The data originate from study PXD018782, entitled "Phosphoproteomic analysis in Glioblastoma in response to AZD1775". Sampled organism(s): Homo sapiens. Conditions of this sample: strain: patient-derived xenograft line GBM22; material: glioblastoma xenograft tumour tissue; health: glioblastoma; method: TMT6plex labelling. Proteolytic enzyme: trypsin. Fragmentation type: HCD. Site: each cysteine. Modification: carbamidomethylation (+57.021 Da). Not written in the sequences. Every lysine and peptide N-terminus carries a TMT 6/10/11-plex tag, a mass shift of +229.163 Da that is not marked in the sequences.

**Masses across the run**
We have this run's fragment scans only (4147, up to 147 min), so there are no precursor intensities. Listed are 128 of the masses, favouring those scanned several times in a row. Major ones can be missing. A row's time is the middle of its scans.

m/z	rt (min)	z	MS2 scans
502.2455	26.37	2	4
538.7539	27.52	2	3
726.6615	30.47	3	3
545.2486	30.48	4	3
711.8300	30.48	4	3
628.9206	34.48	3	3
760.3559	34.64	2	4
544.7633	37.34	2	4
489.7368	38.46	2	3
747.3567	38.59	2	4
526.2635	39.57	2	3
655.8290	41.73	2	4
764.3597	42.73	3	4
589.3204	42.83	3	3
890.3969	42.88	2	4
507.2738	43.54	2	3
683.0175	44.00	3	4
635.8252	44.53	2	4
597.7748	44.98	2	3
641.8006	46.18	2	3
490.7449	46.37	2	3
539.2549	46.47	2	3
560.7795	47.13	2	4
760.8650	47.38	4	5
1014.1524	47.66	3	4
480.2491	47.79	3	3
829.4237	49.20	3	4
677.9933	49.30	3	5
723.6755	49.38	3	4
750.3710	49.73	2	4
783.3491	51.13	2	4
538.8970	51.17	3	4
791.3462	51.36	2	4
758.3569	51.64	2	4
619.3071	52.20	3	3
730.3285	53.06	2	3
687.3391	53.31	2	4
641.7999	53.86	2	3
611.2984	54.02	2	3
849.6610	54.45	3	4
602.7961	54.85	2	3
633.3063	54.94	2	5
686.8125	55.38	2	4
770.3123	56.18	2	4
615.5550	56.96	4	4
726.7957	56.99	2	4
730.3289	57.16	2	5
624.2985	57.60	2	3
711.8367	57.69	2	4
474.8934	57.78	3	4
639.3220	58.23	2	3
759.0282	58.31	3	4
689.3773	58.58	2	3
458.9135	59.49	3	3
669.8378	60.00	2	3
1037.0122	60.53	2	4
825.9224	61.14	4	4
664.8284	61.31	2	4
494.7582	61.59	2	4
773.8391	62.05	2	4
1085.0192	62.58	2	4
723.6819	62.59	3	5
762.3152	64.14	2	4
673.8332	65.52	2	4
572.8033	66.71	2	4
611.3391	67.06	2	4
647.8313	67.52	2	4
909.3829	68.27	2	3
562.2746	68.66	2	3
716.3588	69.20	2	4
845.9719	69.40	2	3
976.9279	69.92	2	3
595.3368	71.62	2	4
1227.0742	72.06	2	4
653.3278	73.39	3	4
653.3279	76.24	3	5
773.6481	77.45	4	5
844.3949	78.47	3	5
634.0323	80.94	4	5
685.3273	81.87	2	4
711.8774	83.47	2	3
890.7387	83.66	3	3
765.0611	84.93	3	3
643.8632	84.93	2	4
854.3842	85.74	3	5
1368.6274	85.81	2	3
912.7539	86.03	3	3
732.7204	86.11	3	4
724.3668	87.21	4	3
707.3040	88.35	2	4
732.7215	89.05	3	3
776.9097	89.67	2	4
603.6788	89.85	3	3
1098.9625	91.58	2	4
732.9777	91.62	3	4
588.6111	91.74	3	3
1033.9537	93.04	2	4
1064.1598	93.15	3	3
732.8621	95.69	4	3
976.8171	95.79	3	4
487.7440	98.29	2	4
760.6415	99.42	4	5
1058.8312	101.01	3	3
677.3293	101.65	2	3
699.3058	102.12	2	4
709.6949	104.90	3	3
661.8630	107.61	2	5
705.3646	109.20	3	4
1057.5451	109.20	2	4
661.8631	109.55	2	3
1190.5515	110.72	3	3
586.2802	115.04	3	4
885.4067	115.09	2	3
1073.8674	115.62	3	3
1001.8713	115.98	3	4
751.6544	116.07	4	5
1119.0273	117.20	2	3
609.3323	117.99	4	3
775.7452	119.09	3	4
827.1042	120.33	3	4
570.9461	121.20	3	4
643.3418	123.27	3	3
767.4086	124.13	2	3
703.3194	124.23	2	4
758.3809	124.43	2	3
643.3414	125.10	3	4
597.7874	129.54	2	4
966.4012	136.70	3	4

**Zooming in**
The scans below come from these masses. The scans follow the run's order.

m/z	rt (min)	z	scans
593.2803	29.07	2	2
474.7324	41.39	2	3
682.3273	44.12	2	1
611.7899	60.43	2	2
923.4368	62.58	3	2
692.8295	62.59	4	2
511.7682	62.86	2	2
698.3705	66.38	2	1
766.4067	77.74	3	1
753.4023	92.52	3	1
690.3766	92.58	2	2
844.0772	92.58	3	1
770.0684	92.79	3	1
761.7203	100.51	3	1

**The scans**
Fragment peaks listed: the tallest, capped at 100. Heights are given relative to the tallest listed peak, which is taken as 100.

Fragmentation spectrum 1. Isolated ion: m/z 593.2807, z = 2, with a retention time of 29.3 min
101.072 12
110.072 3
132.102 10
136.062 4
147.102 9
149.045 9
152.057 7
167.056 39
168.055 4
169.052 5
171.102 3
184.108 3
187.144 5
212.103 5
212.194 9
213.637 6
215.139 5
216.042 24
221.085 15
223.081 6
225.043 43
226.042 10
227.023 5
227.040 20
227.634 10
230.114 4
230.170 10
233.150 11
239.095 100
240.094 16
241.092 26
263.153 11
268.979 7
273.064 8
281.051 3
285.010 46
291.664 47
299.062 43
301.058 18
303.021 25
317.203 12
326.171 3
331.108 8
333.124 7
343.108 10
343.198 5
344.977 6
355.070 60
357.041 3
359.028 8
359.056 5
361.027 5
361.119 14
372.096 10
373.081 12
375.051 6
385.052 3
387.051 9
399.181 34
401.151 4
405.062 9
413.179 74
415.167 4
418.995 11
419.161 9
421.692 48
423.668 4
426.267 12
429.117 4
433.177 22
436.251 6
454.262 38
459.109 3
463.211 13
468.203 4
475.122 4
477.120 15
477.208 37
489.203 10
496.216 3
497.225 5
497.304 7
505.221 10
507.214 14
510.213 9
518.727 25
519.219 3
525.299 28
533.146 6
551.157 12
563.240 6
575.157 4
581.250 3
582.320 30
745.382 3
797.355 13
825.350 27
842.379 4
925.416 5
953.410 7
Peaks accounted for:
132.10,y1 +I
233.15,y2 +T
317.20,b1 +S
454.26,b2 +H
525.30,b3 +A
582.32,b4 +G
291.66,b4 2+
825.35,b5 +Y[Phospho]
413.18,b5 2+
953.41,b6 +Q
477.21,b6 2+
215.14,y2-H2O
343.20,y3-H2O
436.25,b2-H2O
468.20,b6-H2O 2+
518.73,b7-H2O 2+
519.22,b7-NH3 2+
426.27,a2
497.30,a3
797.36,a5
925.42,a6
372.10,internal AGY[Phospho]
429.12,internal GY[Phospho]Q
101.07,immonium Q
110.07,immonium H
216.04,immonium Y(ph)
230.17,cleaved tag
Best candidate: SHAGY[Phospho]QTI
Confidence in the match: confident

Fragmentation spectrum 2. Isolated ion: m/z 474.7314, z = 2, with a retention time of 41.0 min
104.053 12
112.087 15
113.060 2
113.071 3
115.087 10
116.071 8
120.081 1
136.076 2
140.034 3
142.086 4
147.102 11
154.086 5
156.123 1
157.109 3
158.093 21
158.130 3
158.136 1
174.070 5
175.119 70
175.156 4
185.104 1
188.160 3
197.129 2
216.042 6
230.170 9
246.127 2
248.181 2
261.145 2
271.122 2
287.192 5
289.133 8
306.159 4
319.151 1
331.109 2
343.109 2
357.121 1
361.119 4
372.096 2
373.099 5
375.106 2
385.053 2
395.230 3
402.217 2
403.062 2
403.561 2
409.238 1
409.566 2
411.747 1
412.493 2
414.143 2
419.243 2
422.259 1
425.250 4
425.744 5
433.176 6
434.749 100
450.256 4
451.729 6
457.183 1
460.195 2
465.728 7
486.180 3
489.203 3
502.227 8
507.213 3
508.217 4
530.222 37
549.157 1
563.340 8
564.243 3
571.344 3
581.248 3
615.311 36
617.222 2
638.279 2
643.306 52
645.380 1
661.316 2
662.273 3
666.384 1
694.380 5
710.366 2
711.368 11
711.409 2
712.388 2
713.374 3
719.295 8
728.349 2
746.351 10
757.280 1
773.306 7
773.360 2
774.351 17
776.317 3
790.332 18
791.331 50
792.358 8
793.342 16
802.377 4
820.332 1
Peaks accounted for: no ion series assigned
Best candidate: not identified

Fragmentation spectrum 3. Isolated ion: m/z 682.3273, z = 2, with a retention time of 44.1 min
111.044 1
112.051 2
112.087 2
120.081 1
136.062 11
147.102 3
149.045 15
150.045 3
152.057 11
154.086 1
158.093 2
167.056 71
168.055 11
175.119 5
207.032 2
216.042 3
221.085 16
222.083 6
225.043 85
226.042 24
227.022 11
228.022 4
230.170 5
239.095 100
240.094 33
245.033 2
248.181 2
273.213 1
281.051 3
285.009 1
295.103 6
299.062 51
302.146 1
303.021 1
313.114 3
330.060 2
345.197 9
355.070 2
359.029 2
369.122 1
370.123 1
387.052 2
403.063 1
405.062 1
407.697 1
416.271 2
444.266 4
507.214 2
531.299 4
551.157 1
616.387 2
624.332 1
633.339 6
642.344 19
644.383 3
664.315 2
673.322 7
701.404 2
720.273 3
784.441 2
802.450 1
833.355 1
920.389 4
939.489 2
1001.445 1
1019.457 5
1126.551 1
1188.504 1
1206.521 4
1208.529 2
Peaks accounted for:
175.12,y1 +R
720.27,y6
833.36,y7 +L
920.39,y8 +S
1019.46,y9 +V
345.20,b1 +D
444.27,b2 +V
531.30,b3 +S
644.38,b4 +L
701.40,b5 +G
802.45,b6 +T
158.09,y1-NH3
302.15,y3-NH3
1001.45,y9-H2O
784.44,b6-H2O
416.27,a2
616.39,a4
633.34,precursor-H3PO4 2+
673.32,precursor-H2O 2+
112.09,immonium R-NH3
216.04,immonium Y(ph)
230.17,cleaved tag
Best candidate: DVSLGTY[Phospho]GSR
Confidence in the match: probable

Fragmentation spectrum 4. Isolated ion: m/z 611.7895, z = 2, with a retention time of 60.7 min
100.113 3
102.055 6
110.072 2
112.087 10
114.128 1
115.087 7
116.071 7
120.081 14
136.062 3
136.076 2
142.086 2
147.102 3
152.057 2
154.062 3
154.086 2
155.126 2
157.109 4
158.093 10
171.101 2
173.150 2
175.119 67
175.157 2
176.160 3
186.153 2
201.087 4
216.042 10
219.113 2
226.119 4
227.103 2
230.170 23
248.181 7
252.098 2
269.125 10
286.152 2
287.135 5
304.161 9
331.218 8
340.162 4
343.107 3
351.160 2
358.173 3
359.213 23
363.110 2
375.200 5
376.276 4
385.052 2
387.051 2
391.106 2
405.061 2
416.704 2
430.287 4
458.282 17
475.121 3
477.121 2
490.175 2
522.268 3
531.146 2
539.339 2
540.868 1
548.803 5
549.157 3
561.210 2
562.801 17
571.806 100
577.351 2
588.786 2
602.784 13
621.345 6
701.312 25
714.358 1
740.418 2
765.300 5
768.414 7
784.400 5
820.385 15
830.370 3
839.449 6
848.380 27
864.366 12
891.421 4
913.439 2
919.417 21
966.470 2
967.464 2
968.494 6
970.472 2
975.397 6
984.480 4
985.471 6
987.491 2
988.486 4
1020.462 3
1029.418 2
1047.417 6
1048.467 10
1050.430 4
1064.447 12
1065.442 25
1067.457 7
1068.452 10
Peaks accounted for:
175.12,y1 +R
304.16,y2 +E
375.20,y3 +A
522.27,y4 +F
765.30,y5 +Y[Phospho]
864.37,y6 +V
359.21,b1 +E
458.28,b2 +V
701.31,b3 +Y[Phospho]
848.38,b4 +F
919.42,b5 +A
1048.47,b6 +E
157.11,y1-H2O
158.09,y1-NH3
286.15,y2-H2O
287.14,y2-NH3
358.17,y3-NH3
830.37,b4-H2O
331.22,a1
430.29,a2
820.39,a4
891.42,a5
1020.46,a6
562.80,precursor-H3PO4 2+
602.78,precursor-H2O 2+
201.09,internal AE
219.11,internal FA
343.11,internal VY[Phospho]
363.11,internal Y[Phospho]F-CO
391.11,internal Y[Phospho]F
490.18,internal VY[Phospho]F
561.21,internal VY[Phospho]FA
102.06,immonium E
112.09,immonium R-NH3
120.08,immonium F
136.08,immonium Y
216.04,immonium Y(ph)
230.17,cleaved tag
Best candidate: EVY[Phospho]FAER
Confidence in the match: confident

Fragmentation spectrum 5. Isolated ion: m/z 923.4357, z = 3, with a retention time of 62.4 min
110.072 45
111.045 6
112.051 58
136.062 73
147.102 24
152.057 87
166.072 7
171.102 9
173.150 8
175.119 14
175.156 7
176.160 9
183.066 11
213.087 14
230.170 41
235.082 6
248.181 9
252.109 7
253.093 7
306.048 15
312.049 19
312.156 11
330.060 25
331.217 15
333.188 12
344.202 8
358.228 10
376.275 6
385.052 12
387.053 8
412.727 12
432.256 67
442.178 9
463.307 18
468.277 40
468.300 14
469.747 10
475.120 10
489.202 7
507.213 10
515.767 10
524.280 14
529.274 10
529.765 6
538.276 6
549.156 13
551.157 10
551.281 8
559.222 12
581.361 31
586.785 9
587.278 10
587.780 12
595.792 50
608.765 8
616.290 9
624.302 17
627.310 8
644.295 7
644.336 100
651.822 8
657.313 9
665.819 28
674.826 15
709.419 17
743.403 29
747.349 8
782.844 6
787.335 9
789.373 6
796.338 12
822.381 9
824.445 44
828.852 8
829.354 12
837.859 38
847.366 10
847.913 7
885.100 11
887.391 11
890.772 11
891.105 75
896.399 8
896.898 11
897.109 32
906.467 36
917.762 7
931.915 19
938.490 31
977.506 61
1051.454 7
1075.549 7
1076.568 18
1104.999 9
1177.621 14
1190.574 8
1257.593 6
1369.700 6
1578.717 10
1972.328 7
Peaks accounted for:
175.12,y1 +R
333.19,y3 +TG
432.26,y4 +V
644.34,y6 +PD
743.40,y7 +V
906.47,y8 +Y
977.51,y9 +A
1076.57,y10 +V
1177.62,y11 +T
1578.72,y14 +GTY[Phospho]
331.22,b1 +T
468.28,b2 +H
581.36,b3 +I
709.42,b4 +Q
824.45,b5 +D
412.73,b5 2+
938.49,b6 +N
469.75,b6 2+
1075.55,b7 +H
538.28,b7 2+
1190.57,b8 +D
595.79,b8 2+
624.30,b9 2+ +G
674.83,b10 2+ +T
796.34,b11 2+ +Y[Phospho]
896.40,b13 2+ +TV
931.92,b14 2+ +A
529.27,y5-H2O
627.31,y6-NH3
529.77,b7-NH3 2+
586.79,b8-H2O 2+
587.28,b8-NH3 2+
665.82,b10-H2O 2+
787.34,b11-H2O 2+
837.86,b12-H2O 2+
887.39,b13-H2O 2+
890.77,precursor-H3PO4 3+
917.76,precursor-NH3 3+
213.09,internal PD
252.11,internal NH
253.09,internal HD
312.16,internal VPD
110.07,immonium H
230.17,cleaved tag
587.78,b8-NH3 2+ iso1
896.90,b13 2+ iso1
Best candidate: THIQDNHDGTY[Phospho]TVAYVPDVTGR
Confidence in the match: probable

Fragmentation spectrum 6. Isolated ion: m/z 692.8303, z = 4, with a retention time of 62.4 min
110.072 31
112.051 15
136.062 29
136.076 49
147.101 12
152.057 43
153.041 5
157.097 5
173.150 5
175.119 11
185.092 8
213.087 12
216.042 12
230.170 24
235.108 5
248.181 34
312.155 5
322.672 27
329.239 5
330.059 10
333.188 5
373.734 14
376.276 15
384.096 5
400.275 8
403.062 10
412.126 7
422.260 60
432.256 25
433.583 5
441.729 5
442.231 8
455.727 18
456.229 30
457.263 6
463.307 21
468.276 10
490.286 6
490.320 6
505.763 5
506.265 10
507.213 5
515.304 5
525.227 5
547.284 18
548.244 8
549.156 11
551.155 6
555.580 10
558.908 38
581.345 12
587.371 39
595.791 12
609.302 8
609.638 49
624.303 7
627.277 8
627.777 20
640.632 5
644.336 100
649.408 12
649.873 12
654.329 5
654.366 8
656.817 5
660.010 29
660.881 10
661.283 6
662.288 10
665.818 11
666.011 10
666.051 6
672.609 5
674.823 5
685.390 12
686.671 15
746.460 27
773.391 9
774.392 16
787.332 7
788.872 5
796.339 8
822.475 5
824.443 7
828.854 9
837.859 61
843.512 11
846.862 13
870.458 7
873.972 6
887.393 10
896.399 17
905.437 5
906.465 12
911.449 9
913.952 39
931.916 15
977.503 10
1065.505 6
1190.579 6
Same neutral mass as scan 5, at another charge and at about the same time. Recurring here: scan 5's b13 2+, b14 2+, y1, y3, y4, y6, y8 and y9.
Peaks accounted for:
175.12,y1 +R
333.19,y3 +TG
432.26,y4 +V
547.28,y5 +D
644.34,y6 +P
322.67,y6 2+
906.47,y8 +YV
977.50,y9 +A
468.28,b2 +TH
824.44,b5 +IQD
1190.58,b8 +NHD
595.79,b8 2+
624.30,b9 2+ +G
674.82,b10 2+ +T
796.34,b11 2+ +Y[Phospho]
846.86,b12 2+ +T
896.40,b13 2+ +V
931.92,b14 2+ +A
665.82,b10-H2O 2+
787.33,b11-H2O 2+
837.86,b12-H2O 2+
887.39,b13-H2O 2+
312.16,internal VPD
110.07,immonium H
136.08,immonium Y
216.04,immonium Y(ph)
230.17,cleaved tag
Best candidate: THIQDNHDGTY[Phospho]TVAYVPDVTGR
Confidence in the match: confident

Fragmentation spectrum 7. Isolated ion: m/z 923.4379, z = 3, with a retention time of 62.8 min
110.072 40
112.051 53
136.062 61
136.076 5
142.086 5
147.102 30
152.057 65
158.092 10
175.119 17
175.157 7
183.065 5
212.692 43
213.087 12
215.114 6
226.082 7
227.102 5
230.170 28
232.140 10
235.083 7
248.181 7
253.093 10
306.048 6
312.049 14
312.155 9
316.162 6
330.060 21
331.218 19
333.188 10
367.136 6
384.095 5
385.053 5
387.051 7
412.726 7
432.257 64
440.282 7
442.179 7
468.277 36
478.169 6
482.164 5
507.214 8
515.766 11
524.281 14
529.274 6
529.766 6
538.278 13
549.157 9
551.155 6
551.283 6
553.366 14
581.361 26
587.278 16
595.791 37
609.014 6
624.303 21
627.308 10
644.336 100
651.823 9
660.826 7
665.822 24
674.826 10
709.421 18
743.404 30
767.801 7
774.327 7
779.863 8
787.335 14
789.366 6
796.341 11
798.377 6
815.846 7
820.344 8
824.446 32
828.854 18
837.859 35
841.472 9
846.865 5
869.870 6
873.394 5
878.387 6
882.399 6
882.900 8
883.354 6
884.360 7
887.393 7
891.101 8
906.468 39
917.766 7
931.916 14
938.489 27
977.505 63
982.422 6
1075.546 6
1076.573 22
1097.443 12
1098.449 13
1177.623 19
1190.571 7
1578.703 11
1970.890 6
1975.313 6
Same neutral mass as scan 6, at another charge and at about the same time. The peaks in common include that scan's b12 2+, b14 2+, y1, y3, y4, y6, y8 and y9.
Peaks accounted for:
175.12,y1 +R
232.14,y2 +G
333.19,y3 +T
432.26,y4 +V
644.34,y6 +PD
743.40,y7 +V
906.47,y8 +Y
977.51,y9 +A
1076.57,y10 +V
1177.62,y11 +T
331.22,b1 +T
468.28,b2 +H
581.36,b3 +I
709.42,b4 +Q
824.45,b5 +D
412.73,b5 2+
938.49,b6 +N
1075.55,b7 +H
538.28,b7 2+
1190.57,b8 +D
595.79,b8 2+
624.30,b9 2+ +G
674.83,b10 2+ +T
796.34,b11 2+ +Y[Phospho]
846.87,b12 2+ +T
931.92,b14 2+ +VA
158.09,y1-NH3
215.11,y2-NH3
316.16,y3-NH3
529.27,y5-H2O
627.31,y6-NH3
529.77,b7-NH3 2+
587.28,b8-NH3 2+
665.82,b10-H2O 2+
787.34,b11-H2O 2+
837.86,b12-H2O 2+
887.39,b13-H2O 2+
440.28,a2
553.37,a3
917.77,precursor-NH3 3+
213.09,internal PD
253.09,internal HD
312.16,internal VPD
367.14,internal DNH
482.16,internal DNHD
110.07,immonium H
136.08,immonium Y
230.17,cleaved tag
Best candidate: THIQDNHDGTY[Phospho]TVAYVPDVTGR
Confidence in the match: probable

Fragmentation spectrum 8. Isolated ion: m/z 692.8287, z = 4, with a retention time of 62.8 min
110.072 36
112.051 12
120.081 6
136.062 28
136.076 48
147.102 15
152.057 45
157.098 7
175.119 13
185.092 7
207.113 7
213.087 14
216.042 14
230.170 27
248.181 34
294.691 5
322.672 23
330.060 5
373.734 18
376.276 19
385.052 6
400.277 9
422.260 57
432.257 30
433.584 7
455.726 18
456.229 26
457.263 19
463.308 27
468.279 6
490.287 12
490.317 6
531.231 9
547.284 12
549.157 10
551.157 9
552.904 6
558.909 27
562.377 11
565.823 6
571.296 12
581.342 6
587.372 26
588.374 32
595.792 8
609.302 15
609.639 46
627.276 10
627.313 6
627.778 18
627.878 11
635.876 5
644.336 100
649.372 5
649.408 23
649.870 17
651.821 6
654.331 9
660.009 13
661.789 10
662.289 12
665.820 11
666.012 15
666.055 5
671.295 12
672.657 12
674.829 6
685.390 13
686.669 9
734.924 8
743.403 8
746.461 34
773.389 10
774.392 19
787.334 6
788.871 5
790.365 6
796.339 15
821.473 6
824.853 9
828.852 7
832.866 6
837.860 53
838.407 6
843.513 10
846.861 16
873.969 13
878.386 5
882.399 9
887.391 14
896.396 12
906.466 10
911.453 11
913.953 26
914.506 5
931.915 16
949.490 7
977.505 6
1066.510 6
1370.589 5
The same neutral mass as scan 5, at another charge and at about the same time. Shared peaks include scan 5's b13 2+, b14 2+, y1, y4, y6, y7, y8 and y9.
Peaks accounted for:
175.12,y1 +R
432.26,y4 +VTG
547.28,y5 +D
644.34,y6 +P
322.67,y6 2+
743.40,y7 +V
906.47,y8 +Y
977.51,y9 +A
468.28,b2 +TH
595.79,b8 2+
674.83,b10 2+ +GT
796.34,b11 2+ +Y[Phospho]
531.23,b11 3+
846.86,b12 2+ +T
896.40,b13 2+ +V
931.92,b14 2+ +A
627.31,y6-NH3
665.82,b10-H2O 2+
787.33,b11-H2O 2+
837.86,b12-H2O 2+
887.39,b13-H2O 2+
110.07,immonium H
136.08,immonium Y
216.04,immonium Y(ph)
230.17,cleaved tag
Best candidate: THIQDNHDGTY[Phospho]TVAYVPDVTGR
Confidence in the match: confident

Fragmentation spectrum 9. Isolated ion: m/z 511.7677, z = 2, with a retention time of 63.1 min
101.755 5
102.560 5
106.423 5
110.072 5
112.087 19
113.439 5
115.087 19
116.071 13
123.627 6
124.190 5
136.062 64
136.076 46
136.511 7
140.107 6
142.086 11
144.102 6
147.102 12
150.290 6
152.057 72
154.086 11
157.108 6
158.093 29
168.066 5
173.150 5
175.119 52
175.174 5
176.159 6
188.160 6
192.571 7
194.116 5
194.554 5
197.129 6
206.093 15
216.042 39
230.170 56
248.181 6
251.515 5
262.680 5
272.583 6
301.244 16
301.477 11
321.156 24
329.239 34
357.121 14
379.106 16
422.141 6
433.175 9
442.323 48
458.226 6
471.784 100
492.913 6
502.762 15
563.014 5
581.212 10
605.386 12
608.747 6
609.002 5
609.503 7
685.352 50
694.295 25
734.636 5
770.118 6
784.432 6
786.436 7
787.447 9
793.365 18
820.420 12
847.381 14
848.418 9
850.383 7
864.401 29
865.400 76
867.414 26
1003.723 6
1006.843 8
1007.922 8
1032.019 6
Peaks accounted for: no ion series assigned
Best candidate: none found

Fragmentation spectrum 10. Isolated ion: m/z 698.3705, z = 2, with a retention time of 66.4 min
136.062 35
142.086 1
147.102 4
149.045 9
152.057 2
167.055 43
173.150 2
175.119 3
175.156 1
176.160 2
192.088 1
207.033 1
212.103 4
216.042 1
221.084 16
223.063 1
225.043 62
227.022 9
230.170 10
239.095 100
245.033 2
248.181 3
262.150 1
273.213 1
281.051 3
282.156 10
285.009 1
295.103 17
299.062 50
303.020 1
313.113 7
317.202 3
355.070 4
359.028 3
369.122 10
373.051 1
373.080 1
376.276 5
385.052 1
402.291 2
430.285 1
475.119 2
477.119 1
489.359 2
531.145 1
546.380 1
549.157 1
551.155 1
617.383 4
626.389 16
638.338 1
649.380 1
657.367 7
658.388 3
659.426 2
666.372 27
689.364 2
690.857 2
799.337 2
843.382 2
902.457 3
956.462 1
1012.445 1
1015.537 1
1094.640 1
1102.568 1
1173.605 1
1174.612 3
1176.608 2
Peaks accounted for:
376.28,y1 +K
489.36,y2 +I
317.20,b1 +S
430.29,b2 +L
659.43,y4-CH4SO
902.46,y5-CH4SO
1015.54,y6-CH4SO
843.38,b5-CH4SO
402.29,a2
649.38,precursor-H3PO4 2+
666.37,precursor-CH4SO 2+
689.36,precursor-H2O 2+
216.04,immonium Y(ph)
230.17,cleaved tag
Best candidate: SLY[Phospho]SM[Oxidation]IK
Confidence in the match: possible
Other contenders: SLYS[Phospho]M[Oxidation]IK [unlikely]

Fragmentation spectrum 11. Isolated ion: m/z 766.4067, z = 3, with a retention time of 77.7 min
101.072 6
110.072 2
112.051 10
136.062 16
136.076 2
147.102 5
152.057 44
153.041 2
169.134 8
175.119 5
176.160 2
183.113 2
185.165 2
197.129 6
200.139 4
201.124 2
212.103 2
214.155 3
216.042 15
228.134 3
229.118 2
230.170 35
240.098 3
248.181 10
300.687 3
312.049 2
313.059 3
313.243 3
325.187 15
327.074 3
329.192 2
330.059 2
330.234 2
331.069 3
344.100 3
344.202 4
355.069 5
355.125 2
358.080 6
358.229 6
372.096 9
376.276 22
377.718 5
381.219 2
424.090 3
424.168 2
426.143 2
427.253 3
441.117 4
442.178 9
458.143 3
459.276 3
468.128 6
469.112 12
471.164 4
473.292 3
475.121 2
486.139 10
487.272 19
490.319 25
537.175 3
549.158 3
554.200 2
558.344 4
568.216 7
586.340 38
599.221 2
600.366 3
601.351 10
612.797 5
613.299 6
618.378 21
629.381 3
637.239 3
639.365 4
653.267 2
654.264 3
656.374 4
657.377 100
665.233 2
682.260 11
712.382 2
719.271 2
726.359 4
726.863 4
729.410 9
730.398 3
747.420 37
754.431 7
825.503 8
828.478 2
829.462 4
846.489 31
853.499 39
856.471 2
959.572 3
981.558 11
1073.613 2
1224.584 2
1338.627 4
Peaks accounted for:
376.28,y1 +K
490.32,y2 +N
618.38,y3 +Q
747.42,y4 +E
846.49,y5 +V
959.57,y6 +I
1073.61,y7 +N
358.23,b1 +Q
487.27,b2 +E
586.34,b3 +V
657.38,b4 +A
754.43,b5 +P
853.50,b6 +V
981.56,b7 +Q
1224.58,b8 +Y[Phospho]
1338.63,b9 +N
473.29,y2-NH3
600.37,y3-H2O
601.35,y3-NH3
729.41,y4-H2O
730.40,y4-NH3
828.48,y5-H2O
829.46,y5-NH3
639.37,b4-H2O
330.23,a1
459.28,a2
558.34,a3
629.38,a4
825.50,a6
169.13,internal PV-CO
197.13,internal PV
200.14,internal VQ-CO
201.12,internal EV-CO
228.13,internal VQ
229.12,internal EV
325.19,internal PVQ
344.10,internal QY[Phospho]-CO
358.08,internal Y[Phospho]N
372.10,internal QY[Phospho]
471.16,internal VQY[Phospho]
486.14,internal QY[Phospho]N
568.22,internal PVQY[Phospho]
599.22,internal QY[Phospho]NI
682.26,internal PVQY[Phospho]N
101.07,immonium Q
136.08,immonium Y
216.04,immonium Y(ph)
230.17,cleaved tag
Best candidate: QEVAPVQY[Phospho]NIVEQNK
Confidence in the match: confident

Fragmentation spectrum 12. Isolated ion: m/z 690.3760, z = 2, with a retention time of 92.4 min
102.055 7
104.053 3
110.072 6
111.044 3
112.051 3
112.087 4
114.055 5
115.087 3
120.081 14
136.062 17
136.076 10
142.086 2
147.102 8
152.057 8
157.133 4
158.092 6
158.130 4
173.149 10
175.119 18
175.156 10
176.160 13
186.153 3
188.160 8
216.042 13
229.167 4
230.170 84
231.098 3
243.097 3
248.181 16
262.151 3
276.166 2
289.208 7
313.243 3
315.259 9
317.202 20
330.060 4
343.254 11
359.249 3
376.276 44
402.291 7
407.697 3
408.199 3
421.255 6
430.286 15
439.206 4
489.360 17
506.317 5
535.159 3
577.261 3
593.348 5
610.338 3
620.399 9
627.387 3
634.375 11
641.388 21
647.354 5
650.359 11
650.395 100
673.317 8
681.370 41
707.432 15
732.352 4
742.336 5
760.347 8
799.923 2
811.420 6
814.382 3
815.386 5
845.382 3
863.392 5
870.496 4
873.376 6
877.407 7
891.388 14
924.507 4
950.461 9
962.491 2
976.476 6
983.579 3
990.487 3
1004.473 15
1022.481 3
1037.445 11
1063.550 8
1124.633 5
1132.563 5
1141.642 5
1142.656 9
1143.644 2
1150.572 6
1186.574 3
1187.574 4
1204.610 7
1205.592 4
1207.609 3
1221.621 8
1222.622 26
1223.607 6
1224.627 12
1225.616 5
Peaks accounted for:
376.28,y1 +K
489.36,y2 +I
620.40,y3 +M
707.43,y4 +S
950.46,y5 +Y[Phospho]
1063.55,y6 +L
317.20,b1 +S
430.29,b2 +L
673.32,b3 +Y[Phospho]
760.35,b4 +S
891.39,b5 +M
1004.47,b6 +I
359.25,y1-NH3
742.34,b4-H2O
873.38,b5-H2O
289.21,a1
402.29,a2
732.35,a4
863.39,a5
976.48,a6
641.39,precursor-H3PO4 2+
681.37,precursor-H2O 2+
104.05,immonium M
136.08,immonium Y
216.04,immonium Y(ph)
230.17,cleaved tag
Best candidate: SLY[Phospho]SMIK
Confidence in the match: confident

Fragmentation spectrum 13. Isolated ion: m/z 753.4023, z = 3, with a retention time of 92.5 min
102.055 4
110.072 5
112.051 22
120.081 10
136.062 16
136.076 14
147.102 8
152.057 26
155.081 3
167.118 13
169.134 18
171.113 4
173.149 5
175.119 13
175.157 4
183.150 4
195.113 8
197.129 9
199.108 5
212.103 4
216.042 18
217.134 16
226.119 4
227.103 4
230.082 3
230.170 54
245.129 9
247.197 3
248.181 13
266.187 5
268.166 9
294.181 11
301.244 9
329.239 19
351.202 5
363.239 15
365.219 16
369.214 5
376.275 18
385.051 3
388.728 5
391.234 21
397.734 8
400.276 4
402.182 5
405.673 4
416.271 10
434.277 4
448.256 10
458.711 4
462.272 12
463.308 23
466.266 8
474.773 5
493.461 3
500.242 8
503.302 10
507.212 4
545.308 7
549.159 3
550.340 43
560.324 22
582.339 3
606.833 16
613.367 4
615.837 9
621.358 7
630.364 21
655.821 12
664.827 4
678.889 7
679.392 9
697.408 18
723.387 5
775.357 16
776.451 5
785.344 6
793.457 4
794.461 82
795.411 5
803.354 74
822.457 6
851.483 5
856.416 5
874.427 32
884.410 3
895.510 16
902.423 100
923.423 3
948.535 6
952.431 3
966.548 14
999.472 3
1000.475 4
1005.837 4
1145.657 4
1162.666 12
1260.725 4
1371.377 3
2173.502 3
Peaks accounted for:
376.28,y1 +K
463.31,y2 +S
550.34,y3 +S
697.41,y4 +F
794.46,y5 +P
397.73,y5 2+
895.51,y6 +T
448.26,y6 2+
966.55,y7 +A
1162.67,y9 +PV
630.36,y10 2+ +P
678.89,y11 2+ +P
329.24,b1 +V
416.27,b2 +S
503.30,b3 +S
560.32,b4 +G
803.35,b5 +Y[Phospho]
902.42,b6 +V
999.47,b7 +P
679.39,y4-H2O
776.45,y5-H2O
388.73,y5-H2O 2+
948.54,y7-H2O
474.77,y7-H2O 2+
621.36,y10-H2O 2+
785.34,b5-H2O
884.41,b6-H2O
301.24,a1
775.36,a5
874.43,a6
167.12,internal PP-CO
169.13,internal VP-CO
171.11,internal VA
195.11,internal PP
197.13,internal VP
199.11,internal TP
217.13,internal PF-CO
245.13,internal PF
268.17,internal PVA
294.18,internal VPP
365.22,internal PPVA
369.21,internal PVAT
391.23,internal VPPP
462.27,internal PPPVA
466.27,internal PPVAT
120.08,immonium F
136.08,immonium Y
216.04,immonium Y(ph)
230.17,cleaved tag
1000.48,b7 iso1
Best candidate: VSSGY[Phospho]VPPPVATPFSSK
Confidence in the match: confident

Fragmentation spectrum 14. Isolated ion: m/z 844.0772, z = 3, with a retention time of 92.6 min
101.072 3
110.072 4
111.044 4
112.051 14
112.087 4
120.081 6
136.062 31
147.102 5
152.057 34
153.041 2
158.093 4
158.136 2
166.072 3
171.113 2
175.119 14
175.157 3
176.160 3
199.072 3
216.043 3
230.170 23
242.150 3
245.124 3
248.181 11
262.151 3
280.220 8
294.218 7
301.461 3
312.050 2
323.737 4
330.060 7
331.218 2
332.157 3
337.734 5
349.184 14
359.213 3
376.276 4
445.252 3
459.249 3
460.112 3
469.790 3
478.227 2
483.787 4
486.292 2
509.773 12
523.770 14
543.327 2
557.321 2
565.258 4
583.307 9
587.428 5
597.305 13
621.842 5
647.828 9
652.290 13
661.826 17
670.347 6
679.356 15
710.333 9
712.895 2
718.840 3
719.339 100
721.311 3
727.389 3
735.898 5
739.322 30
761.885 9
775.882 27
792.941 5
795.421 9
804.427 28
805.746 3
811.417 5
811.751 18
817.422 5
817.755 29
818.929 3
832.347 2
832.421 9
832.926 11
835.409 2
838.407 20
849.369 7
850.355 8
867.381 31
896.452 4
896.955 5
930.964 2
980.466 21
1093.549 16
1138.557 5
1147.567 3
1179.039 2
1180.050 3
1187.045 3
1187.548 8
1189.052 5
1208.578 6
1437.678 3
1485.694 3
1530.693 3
Peaks accounted for:
175.12,y1 +R
262.15,y2 +S
349.18,y3 +S
478.23,y4 +E
565.26,y5 +S
652.29,y6 +S
739.32,y7 +S
867.38,y8 +Q
980.47,y9 +L
1093.55,y10 +L
1208.58,y11 +D
587.43,b1 +K
294.22,b1 2+
337.73,b2 2+ +S
459.25,b3 2+ +Y[Phospho]
523.77,b4 2+ +E
597.31,b5 2+ +F
661.83,b6 2+ +E
1437.68,b7 +D
719.34,b7 2+
775.88,b8 2+ +L
832.42,b9 2+ +L
896.45,b10 2+ +Q
158.09,y1-NH3
245.12,y2-NH3
332.16,y3-NH3
721.31,y7-H2O
849.37,y8-H2O
850.36,y8-NH3
710.33,b7-H2O 2+
930.96,b11-H2O 2+
811.42,precursor-H3PO4 3+
838.41,precursor-NH3 3+
242.15,internal LQ
460.11,internal SY[Phospho]E
101.07,immonium Q
112.09,immonium R-NH3
120.08,immonium F
216.04,immonium Y(ph)
230.17,cleaved tag
832.93,b9 2+ iso1
896.96,b10 2+ iso1
Best candidate: KSY[Phospho]EFEDLLQSSSESSR
Confidence in the match: confident

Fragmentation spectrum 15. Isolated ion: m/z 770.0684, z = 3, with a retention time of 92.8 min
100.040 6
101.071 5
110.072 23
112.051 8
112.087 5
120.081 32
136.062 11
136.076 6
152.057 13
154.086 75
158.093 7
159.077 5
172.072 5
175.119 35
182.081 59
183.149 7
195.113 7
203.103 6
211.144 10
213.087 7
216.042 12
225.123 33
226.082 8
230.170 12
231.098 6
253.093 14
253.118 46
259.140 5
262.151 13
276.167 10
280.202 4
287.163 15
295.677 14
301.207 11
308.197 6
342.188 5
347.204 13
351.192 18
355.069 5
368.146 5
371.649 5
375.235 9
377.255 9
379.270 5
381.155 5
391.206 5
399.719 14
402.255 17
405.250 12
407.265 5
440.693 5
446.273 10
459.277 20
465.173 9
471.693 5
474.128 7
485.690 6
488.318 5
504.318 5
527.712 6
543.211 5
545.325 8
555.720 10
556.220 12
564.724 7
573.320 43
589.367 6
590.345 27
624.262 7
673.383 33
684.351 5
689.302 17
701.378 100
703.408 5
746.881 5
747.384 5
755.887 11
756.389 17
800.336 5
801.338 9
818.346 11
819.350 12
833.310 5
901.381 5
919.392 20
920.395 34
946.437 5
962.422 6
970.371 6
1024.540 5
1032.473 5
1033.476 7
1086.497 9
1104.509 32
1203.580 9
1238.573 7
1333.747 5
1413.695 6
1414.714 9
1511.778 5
Peaks accounted for:
175.12,y1 +R
262.15,y2 +S
375.24,y3 +L
488.32,y4 +L
589.37,y5 +T
703.41,y6 +N
946.44,y7 +Y[Phospho]
1104.51,y9 +GT
1203.58,y10 +V
755.89,y13 2+ +PPL
301.21,b1 +A
402.26,b2 +T
459.28,b3 +G
573.32,b4 +N
701.38,b5 +Q
158.09,y1-NH3
1086.50,y9-H2O
746.88,y13-H2O 2+
684.35,b5-NH3
545.33,a4
673.38,a5
308.20,internal PPL
405.25,internal PPPL
407.27,internal PPLV
504.32,internal PPPLV
101.07,immonium Q
112.09,immonium R-NH3
136.08,immonium Y
216.04,immonium Y(ph)
230.17,cleaved tag
747.38,y13-H2O 2+ iso1
756.39,y13 2+ iso1
Best candidate: ATGNQPPPLVGTY[Phospho]NTLLSR
Confidence in the match: confident

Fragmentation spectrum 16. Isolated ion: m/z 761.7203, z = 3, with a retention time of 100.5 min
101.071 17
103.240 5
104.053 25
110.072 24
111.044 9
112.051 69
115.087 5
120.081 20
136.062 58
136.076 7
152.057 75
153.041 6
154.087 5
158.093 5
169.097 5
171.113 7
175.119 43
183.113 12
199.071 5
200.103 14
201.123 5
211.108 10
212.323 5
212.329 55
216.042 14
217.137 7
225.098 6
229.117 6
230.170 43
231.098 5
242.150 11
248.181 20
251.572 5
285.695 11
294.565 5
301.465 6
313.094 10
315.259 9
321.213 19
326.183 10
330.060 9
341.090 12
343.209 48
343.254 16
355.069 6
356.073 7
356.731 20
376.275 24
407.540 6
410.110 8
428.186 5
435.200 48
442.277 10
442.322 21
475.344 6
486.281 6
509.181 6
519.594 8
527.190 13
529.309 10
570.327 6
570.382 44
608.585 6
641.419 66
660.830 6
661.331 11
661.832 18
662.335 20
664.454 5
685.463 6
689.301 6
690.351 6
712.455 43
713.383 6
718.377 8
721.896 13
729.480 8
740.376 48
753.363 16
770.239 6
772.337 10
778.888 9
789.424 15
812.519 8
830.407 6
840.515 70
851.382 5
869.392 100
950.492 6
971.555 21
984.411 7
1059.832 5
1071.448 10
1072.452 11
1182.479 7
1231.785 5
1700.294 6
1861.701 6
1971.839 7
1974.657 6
Peaks accounted for:
175.12,y1 +R
343.21,y3 +PA
442.28,y4 +V
529.31,y5 +S
772.34,y6 +Y[Phospho]
869.39,y7 +P
435.20,y7 2+
984.41,y8 +D
1071.45,y9 +S
343.25,b1 +L
442.32,b2 +V
570.38,b3 +Q
641.42,b4 +A
712.46,b5 +A
840.52,b6 +Q
971.56,b7 +M
158.09,y1-NH3
326.18,y3-NH3
851.38,y7-H2O
1182.48,y10-NH3
315.26,a1
812.52,a6
527.19,internal PY[Phospho]SV
101.07,immonium Q
104.05,immonium M
136.08,immonium Y
216.04,immonium Y(ph)
230.17,cleaved tag
1072.45,y9 iso1
Best candidate: LVQAAQMLQSDPY[Phospho]SVPAR
Confidence in the match: confident

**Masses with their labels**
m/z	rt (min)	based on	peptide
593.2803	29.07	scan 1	SHAGY[Phospho]QTI
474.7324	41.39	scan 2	unknown
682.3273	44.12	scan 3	DVSLGTY[Phospho]GSR
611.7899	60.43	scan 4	EVY[Phospho]FAER
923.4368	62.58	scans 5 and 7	THIQDNHDGTY[Phospho]TVAYVPDVTGR
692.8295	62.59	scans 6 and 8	THIQDNHDGTY[Phospho]TVAYVPDVTGR
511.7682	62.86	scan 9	unknown
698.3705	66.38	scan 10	SLY[Phospho]SM[Oxidation]IK (only a guess)
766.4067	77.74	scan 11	QEVAPVQY[Phospho]NIVEQNK
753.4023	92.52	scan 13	VSSGY[Phospho]VPPPVATPFSSK
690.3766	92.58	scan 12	SLY[Phospho]SMIK
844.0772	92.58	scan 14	KSY[Phospho]EFEDLLQSSSESSR
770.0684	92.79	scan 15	ATGNQPPPLVGTY[Phospho]NTLLSR
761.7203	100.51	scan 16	LVQAAQMLQSDPY[Phospho]SVPAR